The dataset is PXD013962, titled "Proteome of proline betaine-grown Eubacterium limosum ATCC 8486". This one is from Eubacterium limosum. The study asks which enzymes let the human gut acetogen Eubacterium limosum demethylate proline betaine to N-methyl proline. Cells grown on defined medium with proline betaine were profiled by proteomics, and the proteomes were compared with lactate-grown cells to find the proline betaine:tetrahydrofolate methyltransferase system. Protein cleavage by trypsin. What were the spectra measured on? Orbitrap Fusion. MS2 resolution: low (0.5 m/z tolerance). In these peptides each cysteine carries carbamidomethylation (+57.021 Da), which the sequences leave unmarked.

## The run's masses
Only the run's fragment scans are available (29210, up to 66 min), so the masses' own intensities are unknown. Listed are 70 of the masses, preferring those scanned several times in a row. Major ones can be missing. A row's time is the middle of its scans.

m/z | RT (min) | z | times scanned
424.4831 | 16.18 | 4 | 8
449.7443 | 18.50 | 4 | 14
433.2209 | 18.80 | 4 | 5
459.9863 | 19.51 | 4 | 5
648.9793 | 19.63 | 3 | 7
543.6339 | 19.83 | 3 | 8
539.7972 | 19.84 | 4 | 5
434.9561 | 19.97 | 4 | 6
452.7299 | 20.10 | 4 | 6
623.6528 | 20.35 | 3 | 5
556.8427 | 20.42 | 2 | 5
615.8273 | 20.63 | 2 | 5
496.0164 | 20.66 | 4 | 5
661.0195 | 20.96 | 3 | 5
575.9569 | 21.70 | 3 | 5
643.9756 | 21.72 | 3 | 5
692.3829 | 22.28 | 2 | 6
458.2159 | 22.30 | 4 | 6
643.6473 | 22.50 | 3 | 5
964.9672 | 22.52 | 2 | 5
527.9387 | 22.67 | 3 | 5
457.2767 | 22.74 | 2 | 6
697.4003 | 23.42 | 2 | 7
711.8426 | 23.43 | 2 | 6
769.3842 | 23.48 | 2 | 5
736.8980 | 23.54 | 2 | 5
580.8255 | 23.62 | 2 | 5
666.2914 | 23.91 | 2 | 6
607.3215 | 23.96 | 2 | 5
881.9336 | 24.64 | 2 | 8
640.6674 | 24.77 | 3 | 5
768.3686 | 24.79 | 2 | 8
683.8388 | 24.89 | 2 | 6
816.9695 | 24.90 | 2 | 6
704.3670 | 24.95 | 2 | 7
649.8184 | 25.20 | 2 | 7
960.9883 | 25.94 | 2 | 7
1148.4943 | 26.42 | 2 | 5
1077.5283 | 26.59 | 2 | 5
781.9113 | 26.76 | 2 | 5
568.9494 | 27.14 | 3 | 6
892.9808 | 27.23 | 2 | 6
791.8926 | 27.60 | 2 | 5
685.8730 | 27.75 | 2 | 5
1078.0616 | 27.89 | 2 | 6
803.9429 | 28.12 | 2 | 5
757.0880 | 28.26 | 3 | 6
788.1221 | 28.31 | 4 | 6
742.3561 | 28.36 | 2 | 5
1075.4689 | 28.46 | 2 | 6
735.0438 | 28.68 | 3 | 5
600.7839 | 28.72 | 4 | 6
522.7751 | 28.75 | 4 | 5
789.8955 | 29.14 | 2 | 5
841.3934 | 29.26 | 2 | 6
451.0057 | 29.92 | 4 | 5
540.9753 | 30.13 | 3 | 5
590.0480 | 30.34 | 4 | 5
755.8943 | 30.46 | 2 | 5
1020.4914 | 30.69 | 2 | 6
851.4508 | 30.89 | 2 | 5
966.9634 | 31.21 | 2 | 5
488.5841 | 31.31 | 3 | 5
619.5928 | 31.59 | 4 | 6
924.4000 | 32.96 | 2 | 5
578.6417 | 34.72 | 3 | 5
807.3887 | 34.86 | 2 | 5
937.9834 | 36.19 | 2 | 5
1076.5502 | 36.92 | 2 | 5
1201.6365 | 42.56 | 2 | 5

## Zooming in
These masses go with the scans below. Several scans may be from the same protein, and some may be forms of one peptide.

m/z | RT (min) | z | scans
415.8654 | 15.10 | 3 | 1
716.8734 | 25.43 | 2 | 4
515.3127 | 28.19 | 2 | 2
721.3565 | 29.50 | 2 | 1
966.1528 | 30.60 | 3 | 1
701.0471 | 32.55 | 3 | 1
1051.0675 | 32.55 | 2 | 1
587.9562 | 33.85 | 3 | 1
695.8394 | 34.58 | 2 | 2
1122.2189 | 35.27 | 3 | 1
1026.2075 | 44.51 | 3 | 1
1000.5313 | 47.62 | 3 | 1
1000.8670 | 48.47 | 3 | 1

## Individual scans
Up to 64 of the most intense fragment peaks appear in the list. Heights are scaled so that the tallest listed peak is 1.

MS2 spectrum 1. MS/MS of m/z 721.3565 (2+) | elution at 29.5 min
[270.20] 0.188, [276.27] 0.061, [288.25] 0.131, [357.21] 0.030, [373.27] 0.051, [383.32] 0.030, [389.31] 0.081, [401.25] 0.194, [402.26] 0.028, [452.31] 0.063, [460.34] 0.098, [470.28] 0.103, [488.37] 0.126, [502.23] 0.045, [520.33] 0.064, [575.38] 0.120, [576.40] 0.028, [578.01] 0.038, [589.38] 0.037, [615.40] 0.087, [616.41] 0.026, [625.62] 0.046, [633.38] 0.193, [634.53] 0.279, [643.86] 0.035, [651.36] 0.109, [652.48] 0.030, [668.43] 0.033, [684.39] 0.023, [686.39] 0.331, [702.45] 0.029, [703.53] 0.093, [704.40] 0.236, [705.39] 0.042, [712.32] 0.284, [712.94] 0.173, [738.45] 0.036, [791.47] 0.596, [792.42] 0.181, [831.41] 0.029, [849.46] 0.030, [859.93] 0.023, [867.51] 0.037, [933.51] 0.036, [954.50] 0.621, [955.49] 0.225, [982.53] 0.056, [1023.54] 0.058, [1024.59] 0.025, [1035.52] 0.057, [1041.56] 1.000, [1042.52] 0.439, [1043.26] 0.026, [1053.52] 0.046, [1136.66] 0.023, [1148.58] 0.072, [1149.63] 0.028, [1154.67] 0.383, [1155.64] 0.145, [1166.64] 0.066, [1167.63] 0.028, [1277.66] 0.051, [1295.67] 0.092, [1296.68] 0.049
Candidate peptides:
  SSILSYSEDALEK (prob. 99%)
Protein: Histidinol dehydrogenase (hisD, A0AAC9QSJ8)
Matched peaks:
[270.20] 0.188 (b3-H2O), [276.27] 0.061 (y2), [288.25] 0.131 (b3), [357.21] 0.030 (unassigned), [373.27] 0.051 (a4), [383.32] 0.030 (b4-H2O), [389.31] 0.081 (y3), [401.25] 0.194 (b4), [402.26] 0.028 (b4 iso1), [452.31] 0.063 (unassigned), [460.34] 0.098 (y4), [470.28] 0.103 (b5-H2O), [488.37] 0.126 (b5), [502.23] 0.045 (unassigned), [520.33] 0.064 (unassigned), [575.38] 0.120 (y5), [576.40] 0.028 (y5 iso1), [578.01] 0.038 (y10²⁺), [589.38] 0.037 (unassigned), [615.40] 0.087 (unassigned), [616.41] 0.026 (unassigned), [625.62] 0.046 (unassigned), [633.38] 0.193 (b6-H2O), [634.53] 0.279 (y11²⁺), [643.86] 0.035 (unassigned), [651.36] 0.109 (b6), [652.48] 0.030 (b6 iso1), [668.43] 0.033 (unassigned), [684.39] 0.023 (unassigned), [686.39] 0.331 (y6-H2O), [702.45] 0.029 (unassigned), [703.53] 0.093 (unassigned), [704.40] 0.236 (y6), [705.39] 0.042 (y6 iso1), [712.32] 0.284 (precursor-H2O²⁺), [712.94] 0.173 (unassigned), [738.45] 0.036 (b7), [791.47] 0.596 (y7), [792.42] 0.181 (y7 iso1), [831.41] 0.029 (unassigned), [849.46] 0.030 (b8-H2O), [859.93] 0.023 (unassigned), [867.51] 0.037 (b8), [933.51] 0.036 (unassigned), [954.50] 0.621 (y8), [955.49] 0.225 (y8 iso1), [982.53] 0.056 (b9), [1023.54] 0.058 (y9-H2O), [1024.59] 0.025 (unassigned), [1035.52] 0.057 (b10-H2O), [1041.56] 1.000 (y9), [1042.52] 0.439 (y9 iso1), [1043.26] 0.026 (unassigned), [1053.52] 0.046 (b10), [1136.66] 0.023 (y10-H2O), [1148.58] 0.072 (b11-H2O), [1149.63] 0.028 (b11-H2O iso1), [1154.67] 0.383 (y10), [1155.64] 0.145 (y10 iso1), [1166.64] 0.066 (b11), [1167.63] 0.028 (b11 iso1), [1277.66] 0.051 (b12-H2O), [1295.67] 0.092 (b12), [1296.68] 0.049 (b12 iso1)

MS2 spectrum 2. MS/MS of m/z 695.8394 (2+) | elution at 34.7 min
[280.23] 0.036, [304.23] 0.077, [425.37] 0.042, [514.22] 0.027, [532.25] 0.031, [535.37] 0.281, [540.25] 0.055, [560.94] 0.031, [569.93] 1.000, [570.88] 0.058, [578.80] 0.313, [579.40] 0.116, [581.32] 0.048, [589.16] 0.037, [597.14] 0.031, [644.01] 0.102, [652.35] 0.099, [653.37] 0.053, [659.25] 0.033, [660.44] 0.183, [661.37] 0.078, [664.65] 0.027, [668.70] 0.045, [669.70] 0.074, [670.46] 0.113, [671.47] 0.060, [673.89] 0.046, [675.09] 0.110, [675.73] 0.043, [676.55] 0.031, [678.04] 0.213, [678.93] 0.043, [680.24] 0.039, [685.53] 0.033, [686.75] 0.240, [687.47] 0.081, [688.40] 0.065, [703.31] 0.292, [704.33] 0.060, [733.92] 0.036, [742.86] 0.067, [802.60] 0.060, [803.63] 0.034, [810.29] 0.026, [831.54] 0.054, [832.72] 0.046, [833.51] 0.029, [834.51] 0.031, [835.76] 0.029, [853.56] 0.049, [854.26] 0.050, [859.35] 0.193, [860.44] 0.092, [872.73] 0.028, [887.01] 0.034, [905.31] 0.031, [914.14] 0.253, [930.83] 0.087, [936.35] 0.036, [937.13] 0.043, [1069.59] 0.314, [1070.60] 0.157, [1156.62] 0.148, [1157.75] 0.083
Candidate peptides:
  FSSPLGVYDFMK (prob. 99%)
Protein: Histidinol dehydrogenase (hisD, A0AAC9QSJ8)
Matched peaks:
[280.23] 0.036 (unassigned), [304.23] 0.077 (b3-H2O), [425.37] 0.042 (y3), [514.22] 0.027 (b5-H2O), [532.25] 0.031 (b5), [535.37] 0.281 (y9²⁺), [540.25] 0.055 (y4), [560.94] 0.031 (unassigned), [569.93] 1.000 (y10-H2O²⁺), [570.88] 0.058 (unassigned), [578.80] 0.313 (y10²⁺), [579.40] 0.116 (unassigned), [581.32] 0.048 (unassigned), [589.16] 0.037 (unassigned), [597.14] 0.031 (unassigned), [644.01] 0.102 (unassigned), [652.35] 0.099 (unassigned), [653.37] 0.053 (unassigned), [659.25] 0.033 (unassigned), [660.44] 0.183 (a7), [661.37] 0.078 (unassigned), [664.65] 0.027 (unassigned), [668.70] 0.045 (unassigned), [669.70] 0.074 (unassigned), [670.46] 0.113 (b7-H2O), [671.47] 0.060 (b7-H2O iso1), [673.89] 0.046 (unassigned), [675.09] 0.110 (unassigned), [675.73] 0.043 (unassigned), [676.55] 0.031 (unassigned), [678.04] 0.213 (unassigned), [678.93] 0.043 (unassigned), [680.24] 0.039 (unassigned), [685.53] 0.033 (unassigned), [686.75] 0.240 (precursor-H2O²⁺), [687.47] 0.081 (unassigned), [688.40] 0.065 (unassigned), [703.31] 0.292 (y5), [704.33] 0.060 (y5 iso1), [733.92] 0.036 (unassigned), [742.86] 0.067 (unassigned), [802.60] 0.060 (unassigned), [803.63] 0.034 (unassigned), [810.29] 0.026 (unassigned), [831.54] 0.054 (unassigned), [832.72] 0.046 (unassigned), [833.51] 0.029 (unassigned), [834.51] 0.031 (unassigned), [835.76] 0.029 (unassigned), [853.56] 0.049 (unassigned), [854.26] 0.050 (unassigned), [859.35] 0.193 (y7), [860.44] 0.092 (y7 iso1), [872.73] 0.028 (unassigned), [887.01] 0.034 (unassigned), [905.31] 0.031 (unassigned), [914.14] 0.253 (unassigned), [930.83] 0.087 (unassigned), [936.35] 0.036 (unassigned), [937.13] 0.043 (unassigned), [1069.59] 0.314 (y9), [1070.60] 0.157 (y9 iso1), [1156.62] 0.148 (y10), [1157.75] 0.083 (y10 iso1)

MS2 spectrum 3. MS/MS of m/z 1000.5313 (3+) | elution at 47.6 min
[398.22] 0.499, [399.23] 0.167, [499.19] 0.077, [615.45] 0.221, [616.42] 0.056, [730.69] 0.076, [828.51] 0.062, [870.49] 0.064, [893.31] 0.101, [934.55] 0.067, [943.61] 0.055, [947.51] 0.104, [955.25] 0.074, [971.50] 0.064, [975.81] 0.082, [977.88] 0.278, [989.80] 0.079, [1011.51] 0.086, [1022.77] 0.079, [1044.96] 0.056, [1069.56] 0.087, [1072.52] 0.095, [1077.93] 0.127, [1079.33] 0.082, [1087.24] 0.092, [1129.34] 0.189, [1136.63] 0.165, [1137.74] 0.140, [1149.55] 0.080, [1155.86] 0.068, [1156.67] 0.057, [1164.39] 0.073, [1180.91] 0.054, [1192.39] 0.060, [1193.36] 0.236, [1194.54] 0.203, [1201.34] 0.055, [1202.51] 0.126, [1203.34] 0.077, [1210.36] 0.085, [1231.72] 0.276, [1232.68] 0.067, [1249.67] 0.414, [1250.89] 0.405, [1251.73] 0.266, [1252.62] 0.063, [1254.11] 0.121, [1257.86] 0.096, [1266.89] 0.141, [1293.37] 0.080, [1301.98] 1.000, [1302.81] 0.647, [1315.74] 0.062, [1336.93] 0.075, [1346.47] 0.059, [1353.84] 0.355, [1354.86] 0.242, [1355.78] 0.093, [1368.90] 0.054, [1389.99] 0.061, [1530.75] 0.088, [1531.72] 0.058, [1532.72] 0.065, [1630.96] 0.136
Candidate peptides:
  AAYPSTVLMDSIPALVAGVDSLVMVTPPGK (prob. 90%)
Protein: Histidinol dehydrogenase (hisD, A0AAC9QSJ8)
Matched peaks:
[398.22] 0.499 (y4), [399.23] 0.167 (y4 iso1), [499.19] 0.077 (y5), [615.45] 0.221 (unassigned), [616.42] 0.056 (unassigned), [730.69] 0.076 (unassigned), [828.51] 0.062 (y8), [870.49] 0.064 (b18-H2O²⁺), [893.31] 0.101 (unassigned), [934.55] 0.067 (b9), [943.61] 0.055 (unassigned), [947.51] 0.104 (unassigned), [955.25] 0.074 (unassigned), [971.50] 0.064 (unassigned), [975.81] 0.082 (unassigned), [977.88] 0.278 (b20-H2O²⁺), [989.80] 0.079 (unassigned), [1011.51] 0.086 (y10-NH3), [1022.77] 0.079 (unassigned), [1044.96] 0.056 (unassigned), [1069.56] 0.087 (unassigned), [1072.52] 0.095 (unassigned), [1077.93] 0.127 (b22-H2O²⁺), [1079.33] 0.082 (unassigned), [1087.24] 0.092 (unassigned), [1129.34] 0.189 (unassigned), [1136.63] 0.165 (b11), [1137.74] 0.140 (b11 iso1), [1149.55] 0.080 (unassigned), [1155.86] 0.068 (y23²⁺), [1156.67] 0.057 (unassigned), [1164.39] 0.073 (unassigned), [1180.91] 0.054 (unassigned), [1192.39] 0.060 (unassigned), [1193.36] 0.236 (unassigned), [1194.54] 0.203 (unassigned), [1201.34] 0.055 (unassigned), [1202.51] 0.126 (unassigned), [1203.34] 0.077 (unassigned), [1210.36] 0.085 (unassigned), [1231.72] 0.276 (b12-H2O), [1232.68] 0.067 (b12-H2O iso1), [1249.67] 0.414 (b12), [1250.89] 0.405 (unassigned), [1251.73] 0.266 (unassigned), [1252.62] 0.063 (unassigned), [1254.11] 0.121 (unassigned), [1257.86] 0.096 (unassigned), [1266.89] 0.141 (unassigned), [1293.37] 0.080 (unassigned), [1301.98] 1.000 (b26²⁺), [1302.81] 0.647 (unassigned), [1315.74] 0.062 (unassigned), [1336.93] 0.075 (unassigned), [1346.47] 0.059 (unassigned), [1353.84] 0.355 (y14-NH3), [1354.86] 0.242 (y14-NH3 iso1), [1355.78] 0.093 (unassigned), [1368.90] 0.054 (unassigned), [1389.99] 0.061 (unassigned), [1530.75] 0.088 (b15), [1531.72] 0.058 (b15 iso1), [1532.72] 0.065 (unassigned), [1630.96] 0.136 (unassigned)

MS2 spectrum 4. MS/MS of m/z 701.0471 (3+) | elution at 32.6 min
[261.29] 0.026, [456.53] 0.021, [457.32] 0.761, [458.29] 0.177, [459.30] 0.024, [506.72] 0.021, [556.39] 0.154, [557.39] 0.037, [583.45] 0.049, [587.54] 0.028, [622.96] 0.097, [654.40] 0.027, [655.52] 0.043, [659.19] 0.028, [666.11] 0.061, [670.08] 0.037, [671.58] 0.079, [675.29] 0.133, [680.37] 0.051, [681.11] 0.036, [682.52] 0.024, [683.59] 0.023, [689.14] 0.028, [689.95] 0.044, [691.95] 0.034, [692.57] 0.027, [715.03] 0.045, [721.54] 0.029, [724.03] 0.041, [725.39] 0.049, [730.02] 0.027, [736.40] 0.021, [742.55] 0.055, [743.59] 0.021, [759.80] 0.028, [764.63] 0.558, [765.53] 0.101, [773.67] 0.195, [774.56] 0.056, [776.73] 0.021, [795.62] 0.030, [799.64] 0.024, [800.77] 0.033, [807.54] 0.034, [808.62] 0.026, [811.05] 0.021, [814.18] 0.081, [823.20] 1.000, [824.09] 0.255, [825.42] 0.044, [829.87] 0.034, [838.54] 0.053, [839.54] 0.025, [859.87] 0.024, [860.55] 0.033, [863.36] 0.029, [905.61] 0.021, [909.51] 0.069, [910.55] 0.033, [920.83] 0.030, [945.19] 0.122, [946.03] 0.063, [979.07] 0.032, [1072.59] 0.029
Candidate peptides:
  VGGAQAVAALAYGTESVVPVNK (prob. 99%)
Protein: Histidinol dehydrogenase (hisD, A0AAC9QSJ8)
Matched peaks:
[261.29] 0.026 (y2), [456.53] 0.021 (unassigned), [457.32] 0.761 (y4), [458.29] 0.177 (y4 iso1), [459.30] 0.024 (unassigned), [506.72] 0.021 (unassigned), [556.39] 0.154 (y5), [557.39] 0.037 (y5 iso1), [583.45] 0.049 (b7), [587.54] 0.028 (unassigned), [622.96] 0.097 (unassigned), [654.40] 0.027 (b8), [655.52] 0.043 (y6), [659.19] 0.028 (unassigned), [666.11] 0.061 (unassigned), [670.08] 0.037 (unassigned), [671.58] 0.079 (unassigned), [675.29] 0.133 (unassigned), [680.37] 0.051 (unassigned), [681.11] 0.036 (unassigned), [682.52] 0.024 (unassigned), [683.59] 0.023 (unassigned), [689.14] 0.028 (unassigned), [689.95] 0.044 (unassigned), [691.95] 0.034 (unassigned), [692.57] 0.027 (unassigned), [715.03] 0.045 (unassigned), [721.54] 0.029 (unassigned), [724.03] 0.041 (unassigned), [725.39] 0.049 (b9), [730.02] 0.027 (unassigned), [736.40] 0.021 (unassigned), [742.55] 0.055 (y7), [743.59] 0.021 (y7 iso1), [759.80] 0.028 (unassigned), [764.63] 0.558 (b17-H2O²⁺), [765.53] 0.101 (unassigned), [773.67] 0.195 (b17²⁺), [774.56] 0.056 (unassigned), [776.73] 0.021 (unassigned), [795.62] 0.030 (unassigned), [799.64] 0.024 (unassigned), [800.77] 0.033 (unassigned), [807.54] 0.034 (unassigned), [808.62] 0.026 (unassigned), [811.05] 0.021 (unassigned), [814.18] 0.081 (b18-H2O²⁺), [823.20] 1.000 (b18²⁺), [824.09] 0.255 (unassigned), [825.42] 0.044 (unassigned), [829.87] 0.034 (unassigned), [838.54] 0.053 (b10), [839.54] 0.025 (b10 iso1), [859.87] 0.024 (unassigned), [860.55] 0.033 (unassigned), [863.36] 0.029 (unassigned), [905.61] 0.021 (unassigned), [909.51] 0.069 (b11), [910.55] 0.033 (b11 iso1), [920.83] 0.030 (unassigned), [945.19] 0.122 (unassigned), [946.03] 0.063 (unassigned), [979.07] 0.032 (unassigned), [1072.59] 0.029 (b12)

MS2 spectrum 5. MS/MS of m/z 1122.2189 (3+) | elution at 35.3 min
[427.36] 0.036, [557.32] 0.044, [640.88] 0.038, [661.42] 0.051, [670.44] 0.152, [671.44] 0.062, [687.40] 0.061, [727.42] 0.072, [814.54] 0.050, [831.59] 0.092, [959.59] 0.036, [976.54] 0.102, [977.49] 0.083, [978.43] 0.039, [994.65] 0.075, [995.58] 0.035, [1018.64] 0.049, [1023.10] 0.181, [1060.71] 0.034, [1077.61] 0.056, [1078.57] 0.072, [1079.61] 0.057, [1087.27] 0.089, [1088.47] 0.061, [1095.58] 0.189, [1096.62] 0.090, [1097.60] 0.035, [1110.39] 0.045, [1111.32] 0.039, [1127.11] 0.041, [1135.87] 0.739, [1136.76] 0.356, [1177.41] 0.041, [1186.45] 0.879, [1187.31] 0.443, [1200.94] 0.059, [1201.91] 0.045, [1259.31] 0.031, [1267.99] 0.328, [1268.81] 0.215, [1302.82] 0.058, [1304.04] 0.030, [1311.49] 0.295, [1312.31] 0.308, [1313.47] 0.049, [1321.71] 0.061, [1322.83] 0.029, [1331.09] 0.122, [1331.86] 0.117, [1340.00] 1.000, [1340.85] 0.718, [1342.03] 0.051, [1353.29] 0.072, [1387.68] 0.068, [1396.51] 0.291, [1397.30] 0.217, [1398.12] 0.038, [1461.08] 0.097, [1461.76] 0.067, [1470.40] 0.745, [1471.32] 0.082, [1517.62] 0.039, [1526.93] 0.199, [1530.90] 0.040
Candidate peptides:
  NAGAIFLGSYTPEPLGDYFAGPNHTLPTSGTAK (prob. 90%)
Protein: Histidinol dehydrogenase (hisD, A0AAC9QSJ8)
Matched peaks:
[427.36] 0.036 (b5), [557.32] 0.044 (b6-NH3), [640.88] 0.038 (y13²⁺), [661.42] 0.051 (y7), [670.44] 0.152 (b7-NH3), [671.44] 0.062 (b7-NH3 iso1), [687.40] 0.061 (b7), [727.42] 0.072 (b8-NH3), [814.54] 0.050 (unassigned), [831.59] 0.092 (y16²⁺ or b9), [959.59] 0.036 (unassigned), [976.54] 0.102 (b10-H2O), [977.49] 0.083 (unassigned), [978.43] 0.039 (unassigned), [994.65] 0.075 (unassigned), [995.58] 0.035 (unassigned), [1018.64] 0.049 (unassigned), [1023.10] 0.181 (unassigned), [1060.71] 0.034 (unassigned), [1077.61] 0.056 (b11-H2O), [1078.57] 0.072 (unassigned), [1079.61] 0.057 (unassigned), [1087.27] 0.089 (y21²⁺), [1088.47] 0.061 (unassigned), [1095.58] 0.189 (b11), [1096.62] 0.090 (b11 iso1), [1097.60] 0.035 (unassigned), [1110.39] 0.045 (unassigned), [1111.32] 0.039 (unassigned), [1127.11] 0.041 (unassigned), [1135.87] 0.739 (y22²⁺), [1136.76] 0.356 (unassigned), [1177.41] 0.041 (unassigned), [1186.45] 0.879 (y23²⁺), [1187.31] 0.443 (unassigned), [1200.94] 0.059 (unassigned), [1201.91] 0.045 (unassigned), [1259.31] 0.031 (unassigned), [1267.99] 0.328 (y24²⁺), [1268.81] 0.215 (unassigned), [1302.82] 0.058 (unassigned), [1304.04] 0.030 (unassigned), [1311.49] 0.295 (y25²⁺), [1312.31] 0.308 (unassigned), [1313.47] 0.049 (unassigned), [1321.71] 0.061 (b13), [1322.83] 0.029 (b13 iso1), [1331.09] 0.122 (y26-NH3²⁺ or y26-H2O²⁺), [1331.86] 0.117 (unassigned), [1340.00] 1.000 (y26²⁺), [1340.85] 0.718 (unassigned), [1342.03] 0.051 (unassigned), [1353.29] 0.072 (unassigned), [1387.68] 0.068 (unassigned), [1396.51] 0.291 (y27²⁺), [1397.30] 0.217 (unassigned), [1398.12] 0.038 (unassigned), [1461.08] 0.097 (y28-H2O²⁺ or y28-NH3²⁺), [1461.76] 0.067 (unassigned), [1470.40] 0.745 (unassigned), [1471.32] 0.082 (unassigned), [1517.62] 0.039 (unassigned), [1526.93] 0.199 (unassigned), [1530.90] 0.040 (unassigned)

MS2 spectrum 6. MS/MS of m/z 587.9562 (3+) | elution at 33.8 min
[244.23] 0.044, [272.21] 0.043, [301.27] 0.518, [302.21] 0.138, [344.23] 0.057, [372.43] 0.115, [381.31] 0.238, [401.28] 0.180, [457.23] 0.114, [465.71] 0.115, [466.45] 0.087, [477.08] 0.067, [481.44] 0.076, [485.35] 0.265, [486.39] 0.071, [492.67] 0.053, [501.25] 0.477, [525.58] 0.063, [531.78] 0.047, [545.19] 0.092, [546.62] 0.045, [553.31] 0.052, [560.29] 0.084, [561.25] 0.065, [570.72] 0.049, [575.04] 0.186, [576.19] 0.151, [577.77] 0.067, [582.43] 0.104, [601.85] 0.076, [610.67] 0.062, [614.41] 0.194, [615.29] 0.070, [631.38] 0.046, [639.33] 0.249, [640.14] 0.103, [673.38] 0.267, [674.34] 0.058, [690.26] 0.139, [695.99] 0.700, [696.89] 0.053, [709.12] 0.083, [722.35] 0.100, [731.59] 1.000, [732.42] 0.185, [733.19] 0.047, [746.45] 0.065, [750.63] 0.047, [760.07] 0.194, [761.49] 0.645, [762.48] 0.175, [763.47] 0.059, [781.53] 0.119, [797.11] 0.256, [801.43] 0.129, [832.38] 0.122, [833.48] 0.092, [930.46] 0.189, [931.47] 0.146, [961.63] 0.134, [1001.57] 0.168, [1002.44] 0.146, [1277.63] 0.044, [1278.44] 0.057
Candidate peptides:
  VTDDEIQEAFELAGPK (prob. 99%)
Protein: Histidinol dehydrogenase (hisD, A0AAC9QSJ8)
Matched peaks:
[244.23] 0.044 (y2), [272.21] 0.043 (unassigned), [301.27] 0.518 (y3), [302.21] 0.138 (unassigned), [344.23] 0.057 (unassigned), [372.43] 0.115 (y4), [381.31] 0.238 (y7²⁺), [401.28] 0.180 (b7²⁺), [457.23] 0.114 (unassigned), [465.71] 0.115 (b8²⁺), [466.45] 0.087 (unassigned), [477.08] 0.067 (unassigned), [481.44] 0.076 (y9²⁺), [485.35] 0.265 (y5), [486.39] 0.071 (y5 iso1), [492.67] 0.053 (unassigned), [501.25] 0.477 (b9²⁺), [525.58] 0.063 (unassigned), [531.78] 0.047 (unassigned), [545.19] 0.092 (y10²⁺), [546.62] 0.045 (unassigned), [553.31] 0.052 (unassigned), [560.29] 0.084 (b5), [561.25] 0.065 (unassigned), [570.72] 0.049 (unassigned), [575.04] 0.186 (b10²⁺), [576.19] 0.151 (unassigned), [577.77] 0.067 (unassigned), [582.43] 0.104 (unassigned), [601.85] 0.076 (y11²⁺), [610.67] 0.062 (unassigned), [614.41] 0.194 (y6), [615.29] 0.070 (y6 iso1), [631.38] 0.046 (unassigned), [639.33] 0.249 (b11²⁺), [640.14] 0.103 (unassigned), [673.38] 0.267 (b6), [674.34] 0.058 (b6 iso1), [690.26] 0.139 (unassigned), [695.99] 0.700 (b12²⁺), [696.89] 0.053 (unassigned), [709.12] 0.083 (unassigned), [722.35] 0.100 (b13-H2O²⁺), [731.59] 1.000 (b13²⁺), [732.42] 0.185 (unassigned), [733.19] 0.047 (unassigned), [746.45] 0.065 (unassigned), [750.63] 0.047 (unassigned), [760.07] 0.194 (b14²⁺), [761.49] 0.645 (y7), [762.48] 0.175 (y7 iso1), [763.47] 0.059 (unassigned), [781.53] 0.119 (y14²⁺), [797.11] 0.256 (unassigned), [801.43] 0.129 (b7), [832.38] 0.122 (y8 or y15²⁺), [833.48] 0.092 (unassigned), [930.46] 0.189 (b8), [931.47] 0.146 (unassigned), [961.63] 0.134 (y9), [1001.57] 0.168 (b9), [1002.44] 0.146 (unassigned), [1277.63] 0.044 (b11), [1278.44] 0.057 (unassigned)

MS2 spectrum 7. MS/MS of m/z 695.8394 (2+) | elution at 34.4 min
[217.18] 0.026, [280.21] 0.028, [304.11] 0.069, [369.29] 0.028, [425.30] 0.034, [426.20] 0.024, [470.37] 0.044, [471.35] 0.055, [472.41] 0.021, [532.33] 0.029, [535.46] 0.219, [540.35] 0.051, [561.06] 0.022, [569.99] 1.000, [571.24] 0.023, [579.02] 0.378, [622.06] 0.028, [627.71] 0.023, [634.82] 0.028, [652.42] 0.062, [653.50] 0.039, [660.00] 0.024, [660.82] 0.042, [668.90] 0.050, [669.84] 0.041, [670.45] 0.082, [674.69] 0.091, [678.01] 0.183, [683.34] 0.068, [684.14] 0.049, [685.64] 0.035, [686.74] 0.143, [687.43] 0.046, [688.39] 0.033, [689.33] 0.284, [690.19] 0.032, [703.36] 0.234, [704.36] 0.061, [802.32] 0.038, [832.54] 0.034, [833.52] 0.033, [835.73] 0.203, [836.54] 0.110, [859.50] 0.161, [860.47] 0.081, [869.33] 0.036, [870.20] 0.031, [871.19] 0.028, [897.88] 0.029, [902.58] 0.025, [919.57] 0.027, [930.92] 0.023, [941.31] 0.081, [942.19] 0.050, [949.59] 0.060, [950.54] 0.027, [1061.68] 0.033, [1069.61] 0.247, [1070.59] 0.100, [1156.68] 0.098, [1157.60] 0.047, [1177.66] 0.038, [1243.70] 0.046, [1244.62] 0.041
The same precursor as scan 2 and at about the same time. The peaks in common include that scan's y3, y4, y5, y7, y9, y9²⁺, y10 and y10²⁺.
Candidate peptides:
  FSSPLGVYDFMK (prob. 99%)
Protein: Histidinol dehydrogenase (hisD, A0AAC9QSJ8)
Matched peaks:
[217.18] 0.026 (b2-H2O), [280.21] 0.028 (unassigned), [304.11] 0.069 (unassigned), [369.29] 0.028 (unassigned), [425.30] 0.034 (y3), [426.20] 0.024 (unassigned), [470.37] 0.044 (unassigned), [471.35] 0.055 (unassigned), [472.41] 0.021 (unassigned), [532.33] 0.029 (b5), [535.46] 0.219 (y9²⁺), [540.35] 0.051 (y4), [561.06] 0.022 (unassigned), [569.99] 1.000 (y10-H2O²⁺), [571.24] 0.023 (unassigned), [579.02] 0.378 (y10²⁺), [622.06] 0.028 (unassigned), [627.71] 0.023 (unassigned), [634.82] 0.028 (unassigned), [652.42] 0.062 (unassigned), [653.50] 0.039 (unassigned), [660.00] 0.024 (unassigned), [660.82] 0.042 (unassigned), [668.90] 0.050 (unassigned), [669.84] 0.041 (unassigned), [670.45] 0.082 (b7-H2O), [674.69] 0.091 (unassigned), [678.01] 0.183 (unassigned), [683.34] 0.068 (unassigned), [684.14] 0.049 (unassigned), [685.64] 0.035 (unassigned), [686.74] 0.143 (precursor-H2O²⁺), [687.43] 0.046 (unassigned), [688.39] 0.033 (unassigned), [689.33] 0.284 (unassigned), [690.19] 0.032 (unassigned), [703.36] 0.234 (y5), [704.36] 0.061 (y5 iso1), [802.32] 0.038 (unassigned), [832.54] 0.034 (unassigned), [833.52] 0.033 (unassigned), [835.73] 0.203 (unassigned), [836.54] 0.110 (unassigned), [859.50] 0.161 (y7), [860.47] 0.081 (y7 iso1), [869.33] 0.036 (unassigned), [870.20] 0.031 (unassigned), [871.19] 0.028 (unassigned), [897.88] 0.029 (unassigned), [902.58] 0.025 (unassigned), [919.57] 0.027 (unassigned), [930.92] 0.023 (unassigned), [941.31] 0.081 (unassigned), [942.19] 0.050 (unassigned), [949.59] 0.060 (unassigned), [950.54] 0.027 (unassigned), [1061.68] 0.033 (unassigned), [1069.61] 0.247 (y9), [1070.59] 0.100 (y9 iso1), [1156.68] 0.098 (y10), [1157.60] 0.047 (y10 iso1), [1177.66] 0.038 (unassigned), [1243.70] 0.046 (y11), [1244.62] 0.041 (b11)

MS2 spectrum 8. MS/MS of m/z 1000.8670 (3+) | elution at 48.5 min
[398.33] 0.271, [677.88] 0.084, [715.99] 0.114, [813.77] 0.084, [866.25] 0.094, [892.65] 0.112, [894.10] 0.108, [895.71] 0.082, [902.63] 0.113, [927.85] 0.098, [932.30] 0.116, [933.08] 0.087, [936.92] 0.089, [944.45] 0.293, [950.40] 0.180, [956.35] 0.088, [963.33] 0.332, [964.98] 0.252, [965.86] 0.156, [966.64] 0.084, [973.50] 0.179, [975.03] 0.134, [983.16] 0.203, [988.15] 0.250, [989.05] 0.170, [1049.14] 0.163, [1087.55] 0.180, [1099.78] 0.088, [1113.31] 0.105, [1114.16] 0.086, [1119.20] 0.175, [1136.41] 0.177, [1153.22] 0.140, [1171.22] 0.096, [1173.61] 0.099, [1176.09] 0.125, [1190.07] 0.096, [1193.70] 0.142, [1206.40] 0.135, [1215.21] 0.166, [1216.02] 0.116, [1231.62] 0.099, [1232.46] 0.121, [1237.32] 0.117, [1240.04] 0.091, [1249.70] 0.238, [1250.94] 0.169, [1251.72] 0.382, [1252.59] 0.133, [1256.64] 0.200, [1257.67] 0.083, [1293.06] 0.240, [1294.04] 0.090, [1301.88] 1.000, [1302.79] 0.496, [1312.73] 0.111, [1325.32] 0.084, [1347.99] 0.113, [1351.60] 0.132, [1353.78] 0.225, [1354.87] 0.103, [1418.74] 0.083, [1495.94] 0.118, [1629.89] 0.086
Candidate peptides:
  AAYPSTVLMDSIPALVAGVDSLVMVTPPGK as its M+1 isotope (prob. 50%)
Protein: Histidinol dehydrogenase (hisD, A0AAC9QSJ8), if the peptide is right
Matched peaks:
[398.33] 0.271 (y4), [677.88] 0.084 (unassigned), [715.99] 0.114 (unassigned), [813.77] 0.084 (unassigned), [866.25] 0.094 (unassigned), [892.65] 0.112 (unassigned), [894.10] 0.108 (unassigned), [895.71] 0.082 (unassigned), [902.63] 0.113 (unassigned), [927.85] 0.098 (unassigned), [932.30] 0.116 (unassigned), [933.08] 0.087 (unassigned), [936.92] 0.089 (unassigned), [944.45] 0.293 (unassigned), [950.40] 0.180 (unassigned), [956.35] 0.088 (unassigned), [963.33] 0.332 (unassigned), [964.98] 0.252 (unassigned), [965.86] 0.156 (unassigned), [966.64] 0.084 (unassigned), [973.50] 0.179 (unassigned), [975.03] 0.134 (unassigned), [983.16] 0.203 (unassigned), [988.15] 0.250 (unassigned), [989.05] 0.170 (unassigned), [1049.14] 0.163 (unassigned), [1087.55] 0.180 (unassigned), [1099.78] 0.088 (unassigned), [1113.31] 0.105 (unassigned), [1114.16] 0.086 (unassigned), [1119.20] 0.175 (unassigned), [1136.41] 0.177 (b11 or b23²⁺), [1153.22] 0.140 (unassigned), [1171.22] 0.096 (unassigned), [1173.61] 0.099 (unassigned), [1176.09] 0.125 (unassigned), [1190.07] 0.096 (unassigned), [1193.70] 0.142 (unassigned), [1206.40] 0.135 (unassigned), [1215.21] 0.166 (unassigned), [1216.02] 0.116 (unassigned), [1231.62] 0.099 (b12-H2O), [1232.46] 0.121 (unassigned), [1237.32] 0.117 (unassigned), [1240.04] 0.091 (unassigned), [1249.70] 0.238 (b12), [1250.94] 0.169 (unassigned), [1251.72] 0.382 (unassigned), [1252.59] 0.133 (unassigned), [1256.64] 0.200 (unassigned), [1257.67] 0.083 (unassigned), [1293.06] 0.240 (unassigned), [1294.04] 0.090 (unassigned), [1301.88] 1.000 (b26²⁺), [1302.79] 0.496 (unassigned), [1312.73] 0.111 (unassigned), [1325.32] 0.084 (unassigned), [1347.99] 0.113 (y27²⁺), [1351.60] 0.132 (unassigned), [1353.78] 0.225 (y14-NH3), [1354.87] 0.103 (y14-NH3 iso1), [1418.74] 0.083 (unassigned), [1495.94] 0.118 (unassigned), [1629.89] 0.086 (b16)

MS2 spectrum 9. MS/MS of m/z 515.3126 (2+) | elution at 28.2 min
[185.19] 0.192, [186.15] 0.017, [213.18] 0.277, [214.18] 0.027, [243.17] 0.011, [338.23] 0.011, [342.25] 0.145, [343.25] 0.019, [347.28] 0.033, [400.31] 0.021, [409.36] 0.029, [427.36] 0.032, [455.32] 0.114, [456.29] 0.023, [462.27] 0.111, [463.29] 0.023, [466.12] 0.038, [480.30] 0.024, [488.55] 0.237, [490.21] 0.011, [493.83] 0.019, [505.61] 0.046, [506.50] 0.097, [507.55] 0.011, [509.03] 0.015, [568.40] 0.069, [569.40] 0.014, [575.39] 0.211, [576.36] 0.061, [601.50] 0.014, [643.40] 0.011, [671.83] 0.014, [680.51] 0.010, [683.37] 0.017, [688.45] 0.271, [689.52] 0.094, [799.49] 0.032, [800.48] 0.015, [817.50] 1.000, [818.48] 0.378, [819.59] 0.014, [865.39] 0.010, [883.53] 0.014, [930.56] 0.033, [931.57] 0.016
Candidate peptides:
  VLEIIDTVK (prob. 99%)
Protein: Histidinol dehydrogenase (hisD, A0AAC9QSJ8)
Matched peaks:
[185.19] 0.192 (a2), [186.15] 0.017 (unassigned), [213.18] 0.277 (b2), [214.18] 0.027 (unassigned), [243.17] 0.011 (unassigned), [338.23] 0.011 (unassigned), [342.25] 0.145 (b3), [343.25] 0.019 (unassigned), [347.28] 0.033 (y3), [400.31] 0.021 (y7-H2O²⁺), [409.36] 0.029 (y7²⁺), [427.36] 0.032 (a4), [455.32] 0.114 (b4), [456.29] 0.023 (b4 iso1), [462.27] 0.111 (y4), [463.29] 0.023 (y4 iso1), [466.12] 0.038 (unassigned), [480.30] 0.024 (unassigned), [488.55] 0.237 (unassigned), [490.21] 0.011 (unassigned), [493.83] 0.019 (unassigned), [505.61] 0.046 (unassigned), [506.50] 0.097 (precursor-H2O²⁺), [507.55] 0.011 (unassigned), [509.03] 0.015 (unassigned), [568.40] 0.069 (b5), [569.40] 0.014 (b5 iso1), [575.39] 0.211 (y5), [576.36] 0.061 (y5 iso1), [601.50] 0.014 (unassigned), [643.40] 0.011 (unassigned), [671.83] 0.014 (unassigned), [680.51] 0.010 (unassigned), [683.37] 0.017 (b6), [688.45] 0.271 (y6), [689.52] 0.094 (y6 iso1), [799.49] 0.032 (y7-H2O), [800.48] 0.015 (unassigned), [817.50] 1.000 (y7), [818.48] 0.378 (y7 iso1), [819.59] 0.014 (unassigned), [865.39] 0.010 (unassigned), [883.53] 0.014 (b8), [930.56] 0.033 (y8), [931.57] 0.016 (y8 iso1)

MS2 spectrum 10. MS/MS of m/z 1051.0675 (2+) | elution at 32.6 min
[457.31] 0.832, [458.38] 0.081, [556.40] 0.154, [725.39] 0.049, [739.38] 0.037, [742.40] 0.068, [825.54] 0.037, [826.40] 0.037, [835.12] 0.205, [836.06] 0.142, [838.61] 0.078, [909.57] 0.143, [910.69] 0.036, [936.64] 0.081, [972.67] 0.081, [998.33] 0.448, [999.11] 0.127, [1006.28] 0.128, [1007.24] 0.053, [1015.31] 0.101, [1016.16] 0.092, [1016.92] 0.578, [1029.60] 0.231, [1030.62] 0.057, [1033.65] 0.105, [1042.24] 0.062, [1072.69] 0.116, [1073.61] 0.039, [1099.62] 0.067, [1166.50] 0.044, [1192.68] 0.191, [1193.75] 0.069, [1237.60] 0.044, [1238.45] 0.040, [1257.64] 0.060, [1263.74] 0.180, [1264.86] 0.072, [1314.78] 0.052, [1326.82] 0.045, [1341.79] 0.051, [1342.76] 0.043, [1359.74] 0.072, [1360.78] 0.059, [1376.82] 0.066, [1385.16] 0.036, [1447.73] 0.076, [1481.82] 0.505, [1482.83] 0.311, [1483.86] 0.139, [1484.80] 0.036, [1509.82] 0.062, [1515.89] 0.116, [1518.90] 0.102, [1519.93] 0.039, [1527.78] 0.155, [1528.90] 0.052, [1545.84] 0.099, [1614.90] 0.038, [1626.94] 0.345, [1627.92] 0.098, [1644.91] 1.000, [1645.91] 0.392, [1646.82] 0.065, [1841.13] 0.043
Same neutral mass as scan 4, at another charge and at about the same time. The peaks in common include scan 4's b10, b11, b12, y4, y5 and y7.
Candidate peptides:
  VGGAQAVAALAYGTESVVPVNK (prob. 99%)
Protein: Histidinol dehydrogenase (hisD, A0AAC9QSJ8)
Matched peaks:
[457.31] 0.832 (y4), [458.38] 0.081 (y4 iso1), [556.40] 0.154 (y5), [725.39] 0.049 (unassigned), [739.38] 0.037 (unassigned), [742.40] 0.068 (y7), [825.54] 0.037 (unassigned), [826.40] 0.037 (unassigned), [835.12] 0.205 (unassigned), [836.06] 0.142 (unassigned), [838.61] 0.078 (b10), [909.57] 0.143 (b11), [910.69] 0.036 (b11 iso1), [936.64] 0.081 (unassigned), [972.67] 0.081 (y9), [998.33] 0.448 (unassigned), [999.11] 0.127 (unassigned), [1006.28] 0.128 (unassigned), [1007.24] 0.053 (unassigned), [1015.31] 0.101 (unassigned), [1016.16] 0.092 (unassigned), [1016.92] 0.578 (unassigned), [1029.60] 0.231 (y10), [1030.62] 0.057 (y10 iso1), [1033.65] 0.105 (unassigned), [1042.24] 0.062 (precursor-H2O²⁺), [1072.69] 0.116 (b12), [1073.61] 0.039 (b12 iso1), [1099.62] 0.067 (unassigned), [1166.50] 0.044 (unassigned), [1192.68] 0.191 (y11), [1193.75] 0.069 (y11 iso1), [1237.60] 0.044 (unassigned), [1238.45] 0.040 (unassigned), [1257.64] 0.060 (unassigned), [1263.74] 0.180 (y12), [1264.86] 0.072 (y12 iso1), [1314.78] 0.052 (unassigned), [1326.82] 0.045 (unassigned), [1341.79] 0.051 (b15-H2O), [1342.76] 0.043 (unassigned), [1359.74] 0.072 (unassigned), [1360.78] 0.059 (unassigned), [1376.82] 0.066 (y13), [1385.16] 0.036 (unassigned), [1447.73] 0.076 (y14), [1481.82] 0.505 (unassigned), [1482.83] 0.311 (unassigned), [1483.86] 0.139 (unassigned), [1484.80] 0.036 (unassigned), [1509.82] 0.062 (unassigned), [1515.89] 0.116 (unassigned), [1518.90] 0.102 (y15), [1519.93] 0.039 (y15 iso1), [1527.78] 0.155 (b17-H2O), [1528.90] 0.052 (unassigned), [1545.84] 0.099 (b17), [1614.90] 0.038 (unassigned), [1626.94] 0.345 (b18-H2O), [1627.92] 0.098 (unassigned), [1644.91] 1.000 (b18), [1645.91] 0.392 (b18 iso1), [1646.82] 0.065 (unassigned), [1841.13] 0.043 (b20)

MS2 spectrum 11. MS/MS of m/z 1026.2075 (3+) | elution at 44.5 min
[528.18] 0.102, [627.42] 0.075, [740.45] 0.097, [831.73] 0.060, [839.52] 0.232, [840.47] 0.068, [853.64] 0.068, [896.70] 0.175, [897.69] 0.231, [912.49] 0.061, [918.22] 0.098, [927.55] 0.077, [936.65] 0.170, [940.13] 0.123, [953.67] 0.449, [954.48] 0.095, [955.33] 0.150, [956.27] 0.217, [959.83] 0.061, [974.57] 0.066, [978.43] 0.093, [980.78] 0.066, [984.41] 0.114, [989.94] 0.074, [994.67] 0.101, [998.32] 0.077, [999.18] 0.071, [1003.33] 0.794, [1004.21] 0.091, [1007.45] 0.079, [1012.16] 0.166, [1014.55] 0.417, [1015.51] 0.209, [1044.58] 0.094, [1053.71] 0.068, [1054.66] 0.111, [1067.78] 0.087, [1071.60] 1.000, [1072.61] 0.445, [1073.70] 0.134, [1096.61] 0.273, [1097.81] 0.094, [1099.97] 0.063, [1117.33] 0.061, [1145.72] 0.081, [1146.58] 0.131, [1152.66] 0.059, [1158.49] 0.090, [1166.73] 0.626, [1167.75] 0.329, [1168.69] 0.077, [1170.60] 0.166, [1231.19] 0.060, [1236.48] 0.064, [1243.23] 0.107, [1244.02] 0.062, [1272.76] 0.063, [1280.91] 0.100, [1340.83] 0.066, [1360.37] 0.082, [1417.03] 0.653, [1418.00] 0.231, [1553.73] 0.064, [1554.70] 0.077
Candidate peptides: unassigned

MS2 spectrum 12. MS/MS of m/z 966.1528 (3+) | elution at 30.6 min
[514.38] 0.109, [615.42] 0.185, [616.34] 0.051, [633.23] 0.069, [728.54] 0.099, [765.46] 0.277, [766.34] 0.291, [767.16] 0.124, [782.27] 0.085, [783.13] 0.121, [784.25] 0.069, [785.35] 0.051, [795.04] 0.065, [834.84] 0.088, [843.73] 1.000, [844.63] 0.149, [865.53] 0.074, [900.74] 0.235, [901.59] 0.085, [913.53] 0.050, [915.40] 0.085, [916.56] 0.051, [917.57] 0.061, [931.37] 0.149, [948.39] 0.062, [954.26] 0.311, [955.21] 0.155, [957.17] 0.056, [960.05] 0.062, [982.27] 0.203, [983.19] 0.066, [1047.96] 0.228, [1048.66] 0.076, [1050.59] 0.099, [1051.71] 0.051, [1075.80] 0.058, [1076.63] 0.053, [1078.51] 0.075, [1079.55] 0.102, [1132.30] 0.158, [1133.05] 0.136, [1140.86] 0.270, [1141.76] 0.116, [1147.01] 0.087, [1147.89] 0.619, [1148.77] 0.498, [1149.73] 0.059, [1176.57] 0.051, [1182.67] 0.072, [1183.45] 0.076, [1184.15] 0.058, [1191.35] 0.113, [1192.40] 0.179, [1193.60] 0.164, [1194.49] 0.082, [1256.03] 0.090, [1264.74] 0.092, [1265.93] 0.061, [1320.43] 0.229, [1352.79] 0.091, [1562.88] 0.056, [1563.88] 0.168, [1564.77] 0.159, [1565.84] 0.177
Candidate peptides:
  QKEETWMYNPGPGITLGQHITPLER as its M+1 isotope (prob. 80%)
  QKEETWMYN[Deamidated]PGPGITLGQHITPLER (prob. 20%)
Either deamidation, or the instrument picked a heavier isotope.
Protein: Histidinol dehydrogenase (hisD, A0AAC9QSJ8)
Matched peaks (best match):
[514.38] 0.109 (y4), [615.42] 0.185 (y5), [616.34] 0.051 (unassigned), [633.23] 0.069 (unassigned), [728.54] 0.099 (y6), [765.46] 0.277 (unassigned), [766.34] 0.291 (y14²⁺), [767.16] 0.124 (unassigned), [782.27] 0.085 (unassigned), [783.13] 0.121 (unassigned), [784.25] 0.069 (unassigned), [785.35] 0.051 (unassigned), [795.04] 0.065 (unassigned), [834.84] 0.088 (unassigned), [843.73] 1.000 (y16²⁺), [844.63] 0.149 (unassigned), [865.53] 0.074 (y7), [900.74] 0.235 (y17²⁺), [901.59] 0.085 (unassigned), [913.53] 0.050 (unassigned), [915.40] 0.085 (b7-H2O), [916.56] 0.051 (b7-H2O iso1), [917.57] 0.061 (unassigned), [931.37] 0.149 (unassigned), [948.39] 0.062 (unassigned), [954.26] 0.311 (unassigned), [955.21] 0.155 (unassigned), [957.17] 0.056 (unassigned), [960.05] 0.062 (precursor-H2O³⁺), [982.27] 0.203 (y18²⁺), [983.19] 0.066 (unassigned), [1047.96] 0.228 (y19²⁺), [1048.66] 0.076 (unassigned), [1050.59] 0.099 (y9), [1051.71] 0.051 (y9 iso1), [1075.80] 0.058 (unassigned), [1076.63] 0.053 (unassigned), [1078.51] 0.075 (b8-H2O), [1079.55] 0.102 (unassigned), [1132.30] 0.158 (unassigned), [1133.05] 0.136 (unassigned), [1140.86] 0.270 (y20²⁺), [1141.76] 0.116 (unassigned), [1147.01] 0.087 (unassigned), [1147.89] 0.619 (unassigned), [1148.77] 0.498 (unassigned), [1149.73] 0.059 (unassigned), [1176.57] 0.051 (unassigned), [1182.67] 0.072 (unassigned), [1183.45] 0.076 (unassigned), [1184.15] 0.058 (unassigned), [1191.35] 0.113 (y21²⁺), [1192.40] 0.179 (b9-H2O), [1193.60] 0.164 (b9-H2O iso1), [1194.49] 0.082 (unassigned), [1256.03] 0.090 (y22²⁺), [1264.74] 0.092 (y11), [1265.93] 0.061 (y11 iso1), [1320.43] 0.229 (y23²⁺), [1352.79] 0.091 (unassigned), [1562.88] 0.056 (unassigned), [1563.88] 0.168 (unassigned), [1564.77] 0.159 (unassigned), [1565.84] 0.177 (unassigned)

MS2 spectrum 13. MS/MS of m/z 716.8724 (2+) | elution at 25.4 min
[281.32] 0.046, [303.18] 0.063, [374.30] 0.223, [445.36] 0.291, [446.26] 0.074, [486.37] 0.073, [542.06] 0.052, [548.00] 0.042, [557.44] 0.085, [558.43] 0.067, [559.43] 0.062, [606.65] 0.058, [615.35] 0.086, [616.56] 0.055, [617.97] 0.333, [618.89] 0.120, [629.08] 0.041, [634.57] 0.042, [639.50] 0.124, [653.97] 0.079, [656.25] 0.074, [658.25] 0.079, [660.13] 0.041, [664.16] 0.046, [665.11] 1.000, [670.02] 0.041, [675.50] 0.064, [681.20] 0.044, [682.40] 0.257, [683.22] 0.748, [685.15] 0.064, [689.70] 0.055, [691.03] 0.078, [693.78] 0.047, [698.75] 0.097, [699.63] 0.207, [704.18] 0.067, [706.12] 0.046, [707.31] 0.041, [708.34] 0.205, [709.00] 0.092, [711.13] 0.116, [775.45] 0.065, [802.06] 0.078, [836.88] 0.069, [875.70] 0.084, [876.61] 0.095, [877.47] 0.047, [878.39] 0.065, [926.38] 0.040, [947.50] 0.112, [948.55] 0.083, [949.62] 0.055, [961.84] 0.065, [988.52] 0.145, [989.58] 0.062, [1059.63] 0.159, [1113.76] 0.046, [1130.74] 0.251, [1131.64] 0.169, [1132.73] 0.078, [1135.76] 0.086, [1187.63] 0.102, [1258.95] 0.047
Candidate peptides: no confident match

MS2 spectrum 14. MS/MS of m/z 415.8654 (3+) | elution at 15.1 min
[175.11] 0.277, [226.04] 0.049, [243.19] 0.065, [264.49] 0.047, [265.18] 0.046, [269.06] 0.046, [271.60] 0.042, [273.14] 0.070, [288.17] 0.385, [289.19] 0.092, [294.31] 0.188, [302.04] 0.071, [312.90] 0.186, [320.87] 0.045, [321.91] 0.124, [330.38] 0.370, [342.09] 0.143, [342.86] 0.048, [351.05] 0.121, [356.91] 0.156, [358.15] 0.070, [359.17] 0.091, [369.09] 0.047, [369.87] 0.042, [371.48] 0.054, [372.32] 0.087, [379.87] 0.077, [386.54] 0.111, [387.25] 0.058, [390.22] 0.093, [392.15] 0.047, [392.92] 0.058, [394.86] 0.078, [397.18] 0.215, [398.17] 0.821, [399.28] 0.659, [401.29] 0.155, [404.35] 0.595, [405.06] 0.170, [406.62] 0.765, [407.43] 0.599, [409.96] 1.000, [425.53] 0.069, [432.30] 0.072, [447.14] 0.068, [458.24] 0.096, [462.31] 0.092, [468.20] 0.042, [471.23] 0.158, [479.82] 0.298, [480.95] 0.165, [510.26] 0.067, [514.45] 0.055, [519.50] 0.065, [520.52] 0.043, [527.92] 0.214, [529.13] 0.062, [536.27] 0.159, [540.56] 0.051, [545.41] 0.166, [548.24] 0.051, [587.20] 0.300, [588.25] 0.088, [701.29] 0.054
Candidate peptides:
  RDEGENQEIR (prob. 99%)
Protein: Histidinol dehydrogenase (hisD, A0AAC9QSJ8)
Matched peaks:
[175.11] 0.277 (y1), [226.04] 0.049 (unassigned), [243.19] 0.065 (unassigned), [264.49] 0.047 (unassigned), [265.18] 0.046 (unassigned), [269.06] 0.046 (unassigned), [271.60] 0.042 (unassigned), [273.14] 0.070 (unassigned), [288.17] 0.385 (y2), [289.19] 0.092 (unassigned), [294.31] 0.188 (b5²⁺), [302.04] 0.071 (unassigned), [312.90] 0.186 (unassigned), [320.87] 0.045 (unassigned), [321.91] 0.124 (unassigned), [330.38] 0.370 (y5²⁺), [342.09] 0.143 (b6-H2O²⁺), [342.86] 0.048 (unassigned), [351.05] 0.121 (b6²⁺), [356.91] 0.156 (unassigned), [358.15] 0.070 (unassigned), [359.17] 0.091 (unassigned), [369.09] 0.047 (unassigned), [369.87] 0.042 (unassigned), [371.48] 0.054 (unassigned), [372.32] 0.087 (unassigned), [379.87] 0.077 (unassigned), [386.54] 0.111 (unassigned), [387.25] 0.058 (unassigned), [390.22] 0.093 (unassigned), [392.15] 0.047 (unassigned), [392.92] 0.058 (unassigned), [394.86] 0.078 (y6²⁺), [397.18] 0.215 (unassigned), [398.17] 0.821 (unassigned), [399.28] 0.659 (unassigned), [401.29] 0.155 (b3), [404.35] 0.595 (unassigned), [405.06] 0.170 (unassigned), [406.62] 0.765 (unassigned), [407.43] 0.599 (unassigned), [409.96] 1.000 (precursor-H2O³⁺), [425.53] 0.069 (unassigned), [432.30] 0.072 (unassigned), [447.14] 0.068 (unassigned), [458.24] 0.096 (b4), [462.31] 0.092 (unassigned), [468.20] 0.042 (unassigned), [471.23] 0.158 (unassigned), [479.82] 0.298 (b8²⁺), [480.95] 0.165 (unassigned), [510.26] 0.067 (unassigned), [514.45] 0.055 (unassigned), [519.50] 0.065 (unassigned), [520.52] 0.043 (unassigned), [527.92] 0.214 (unassigned), [529.13] 0.062 (unassigned), [536.27] 0.159 (b9²⁺ or y9-H2O²⁺), [540.56] 0.051 (unassigned), [545.41] 0.166 (y9²⁺ or y4), [548.24] 0.051 (unassigned), [587.20] 0.300 (b5), [588.25] 0.088 (b5 iso1), [701.29] 0.054 (b6)

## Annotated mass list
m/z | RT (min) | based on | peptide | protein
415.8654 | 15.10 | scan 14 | RDEGENQEIR | hisD
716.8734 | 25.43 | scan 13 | unassigned | -
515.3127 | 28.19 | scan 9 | VLEIIDTVK | hisD
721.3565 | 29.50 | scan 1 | SSILSYSEDALEK | hisD
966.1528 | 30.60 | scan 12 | QKEETWMYNPGPGITLGQHITPLER as its M+1 isotope (uncertain) | hisD
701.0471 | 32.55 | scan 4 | VGGAQAVAALAYGTESVVPVNK | hisD
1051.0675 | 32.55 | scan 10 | VGGAQAVAALAYGTESVVPVNK | hisD
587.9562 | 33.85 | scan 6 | VTDDEIQEAFELAGPK | hisD
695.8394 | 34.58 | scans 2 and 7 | FSSPLGVYDFMK | hisD
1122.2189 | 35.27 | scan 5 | NAGAIFLGSYTPEPLGDYFAGPNHTLPTSGTAK | hisD
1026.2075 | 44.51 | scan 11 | unassigned | -
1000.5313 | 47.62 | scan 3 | AAYPSTVLMDSIPALVAGVDSLVMVTPPGK | hisD
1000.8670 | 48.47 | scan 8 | AAYPSTVLMDSIPALVAGVDSLVMVTPPGK as its M+1 isotope (only a guess) | hisD, if the peptide is right

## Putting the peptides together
- Scans 1, 2, 3, 4, 5, 6, 7, 9, 10, 12 and 14: 9 peptides of Histidinol dehydrogenase (hisD, A0AAC9QSJ8). These scans cover residues 19-28, 31-39, 63-78, 97-121, 131-160, 183-204, 342-386 and 388-400 of its 428 residues. Scan 8 may belong here too.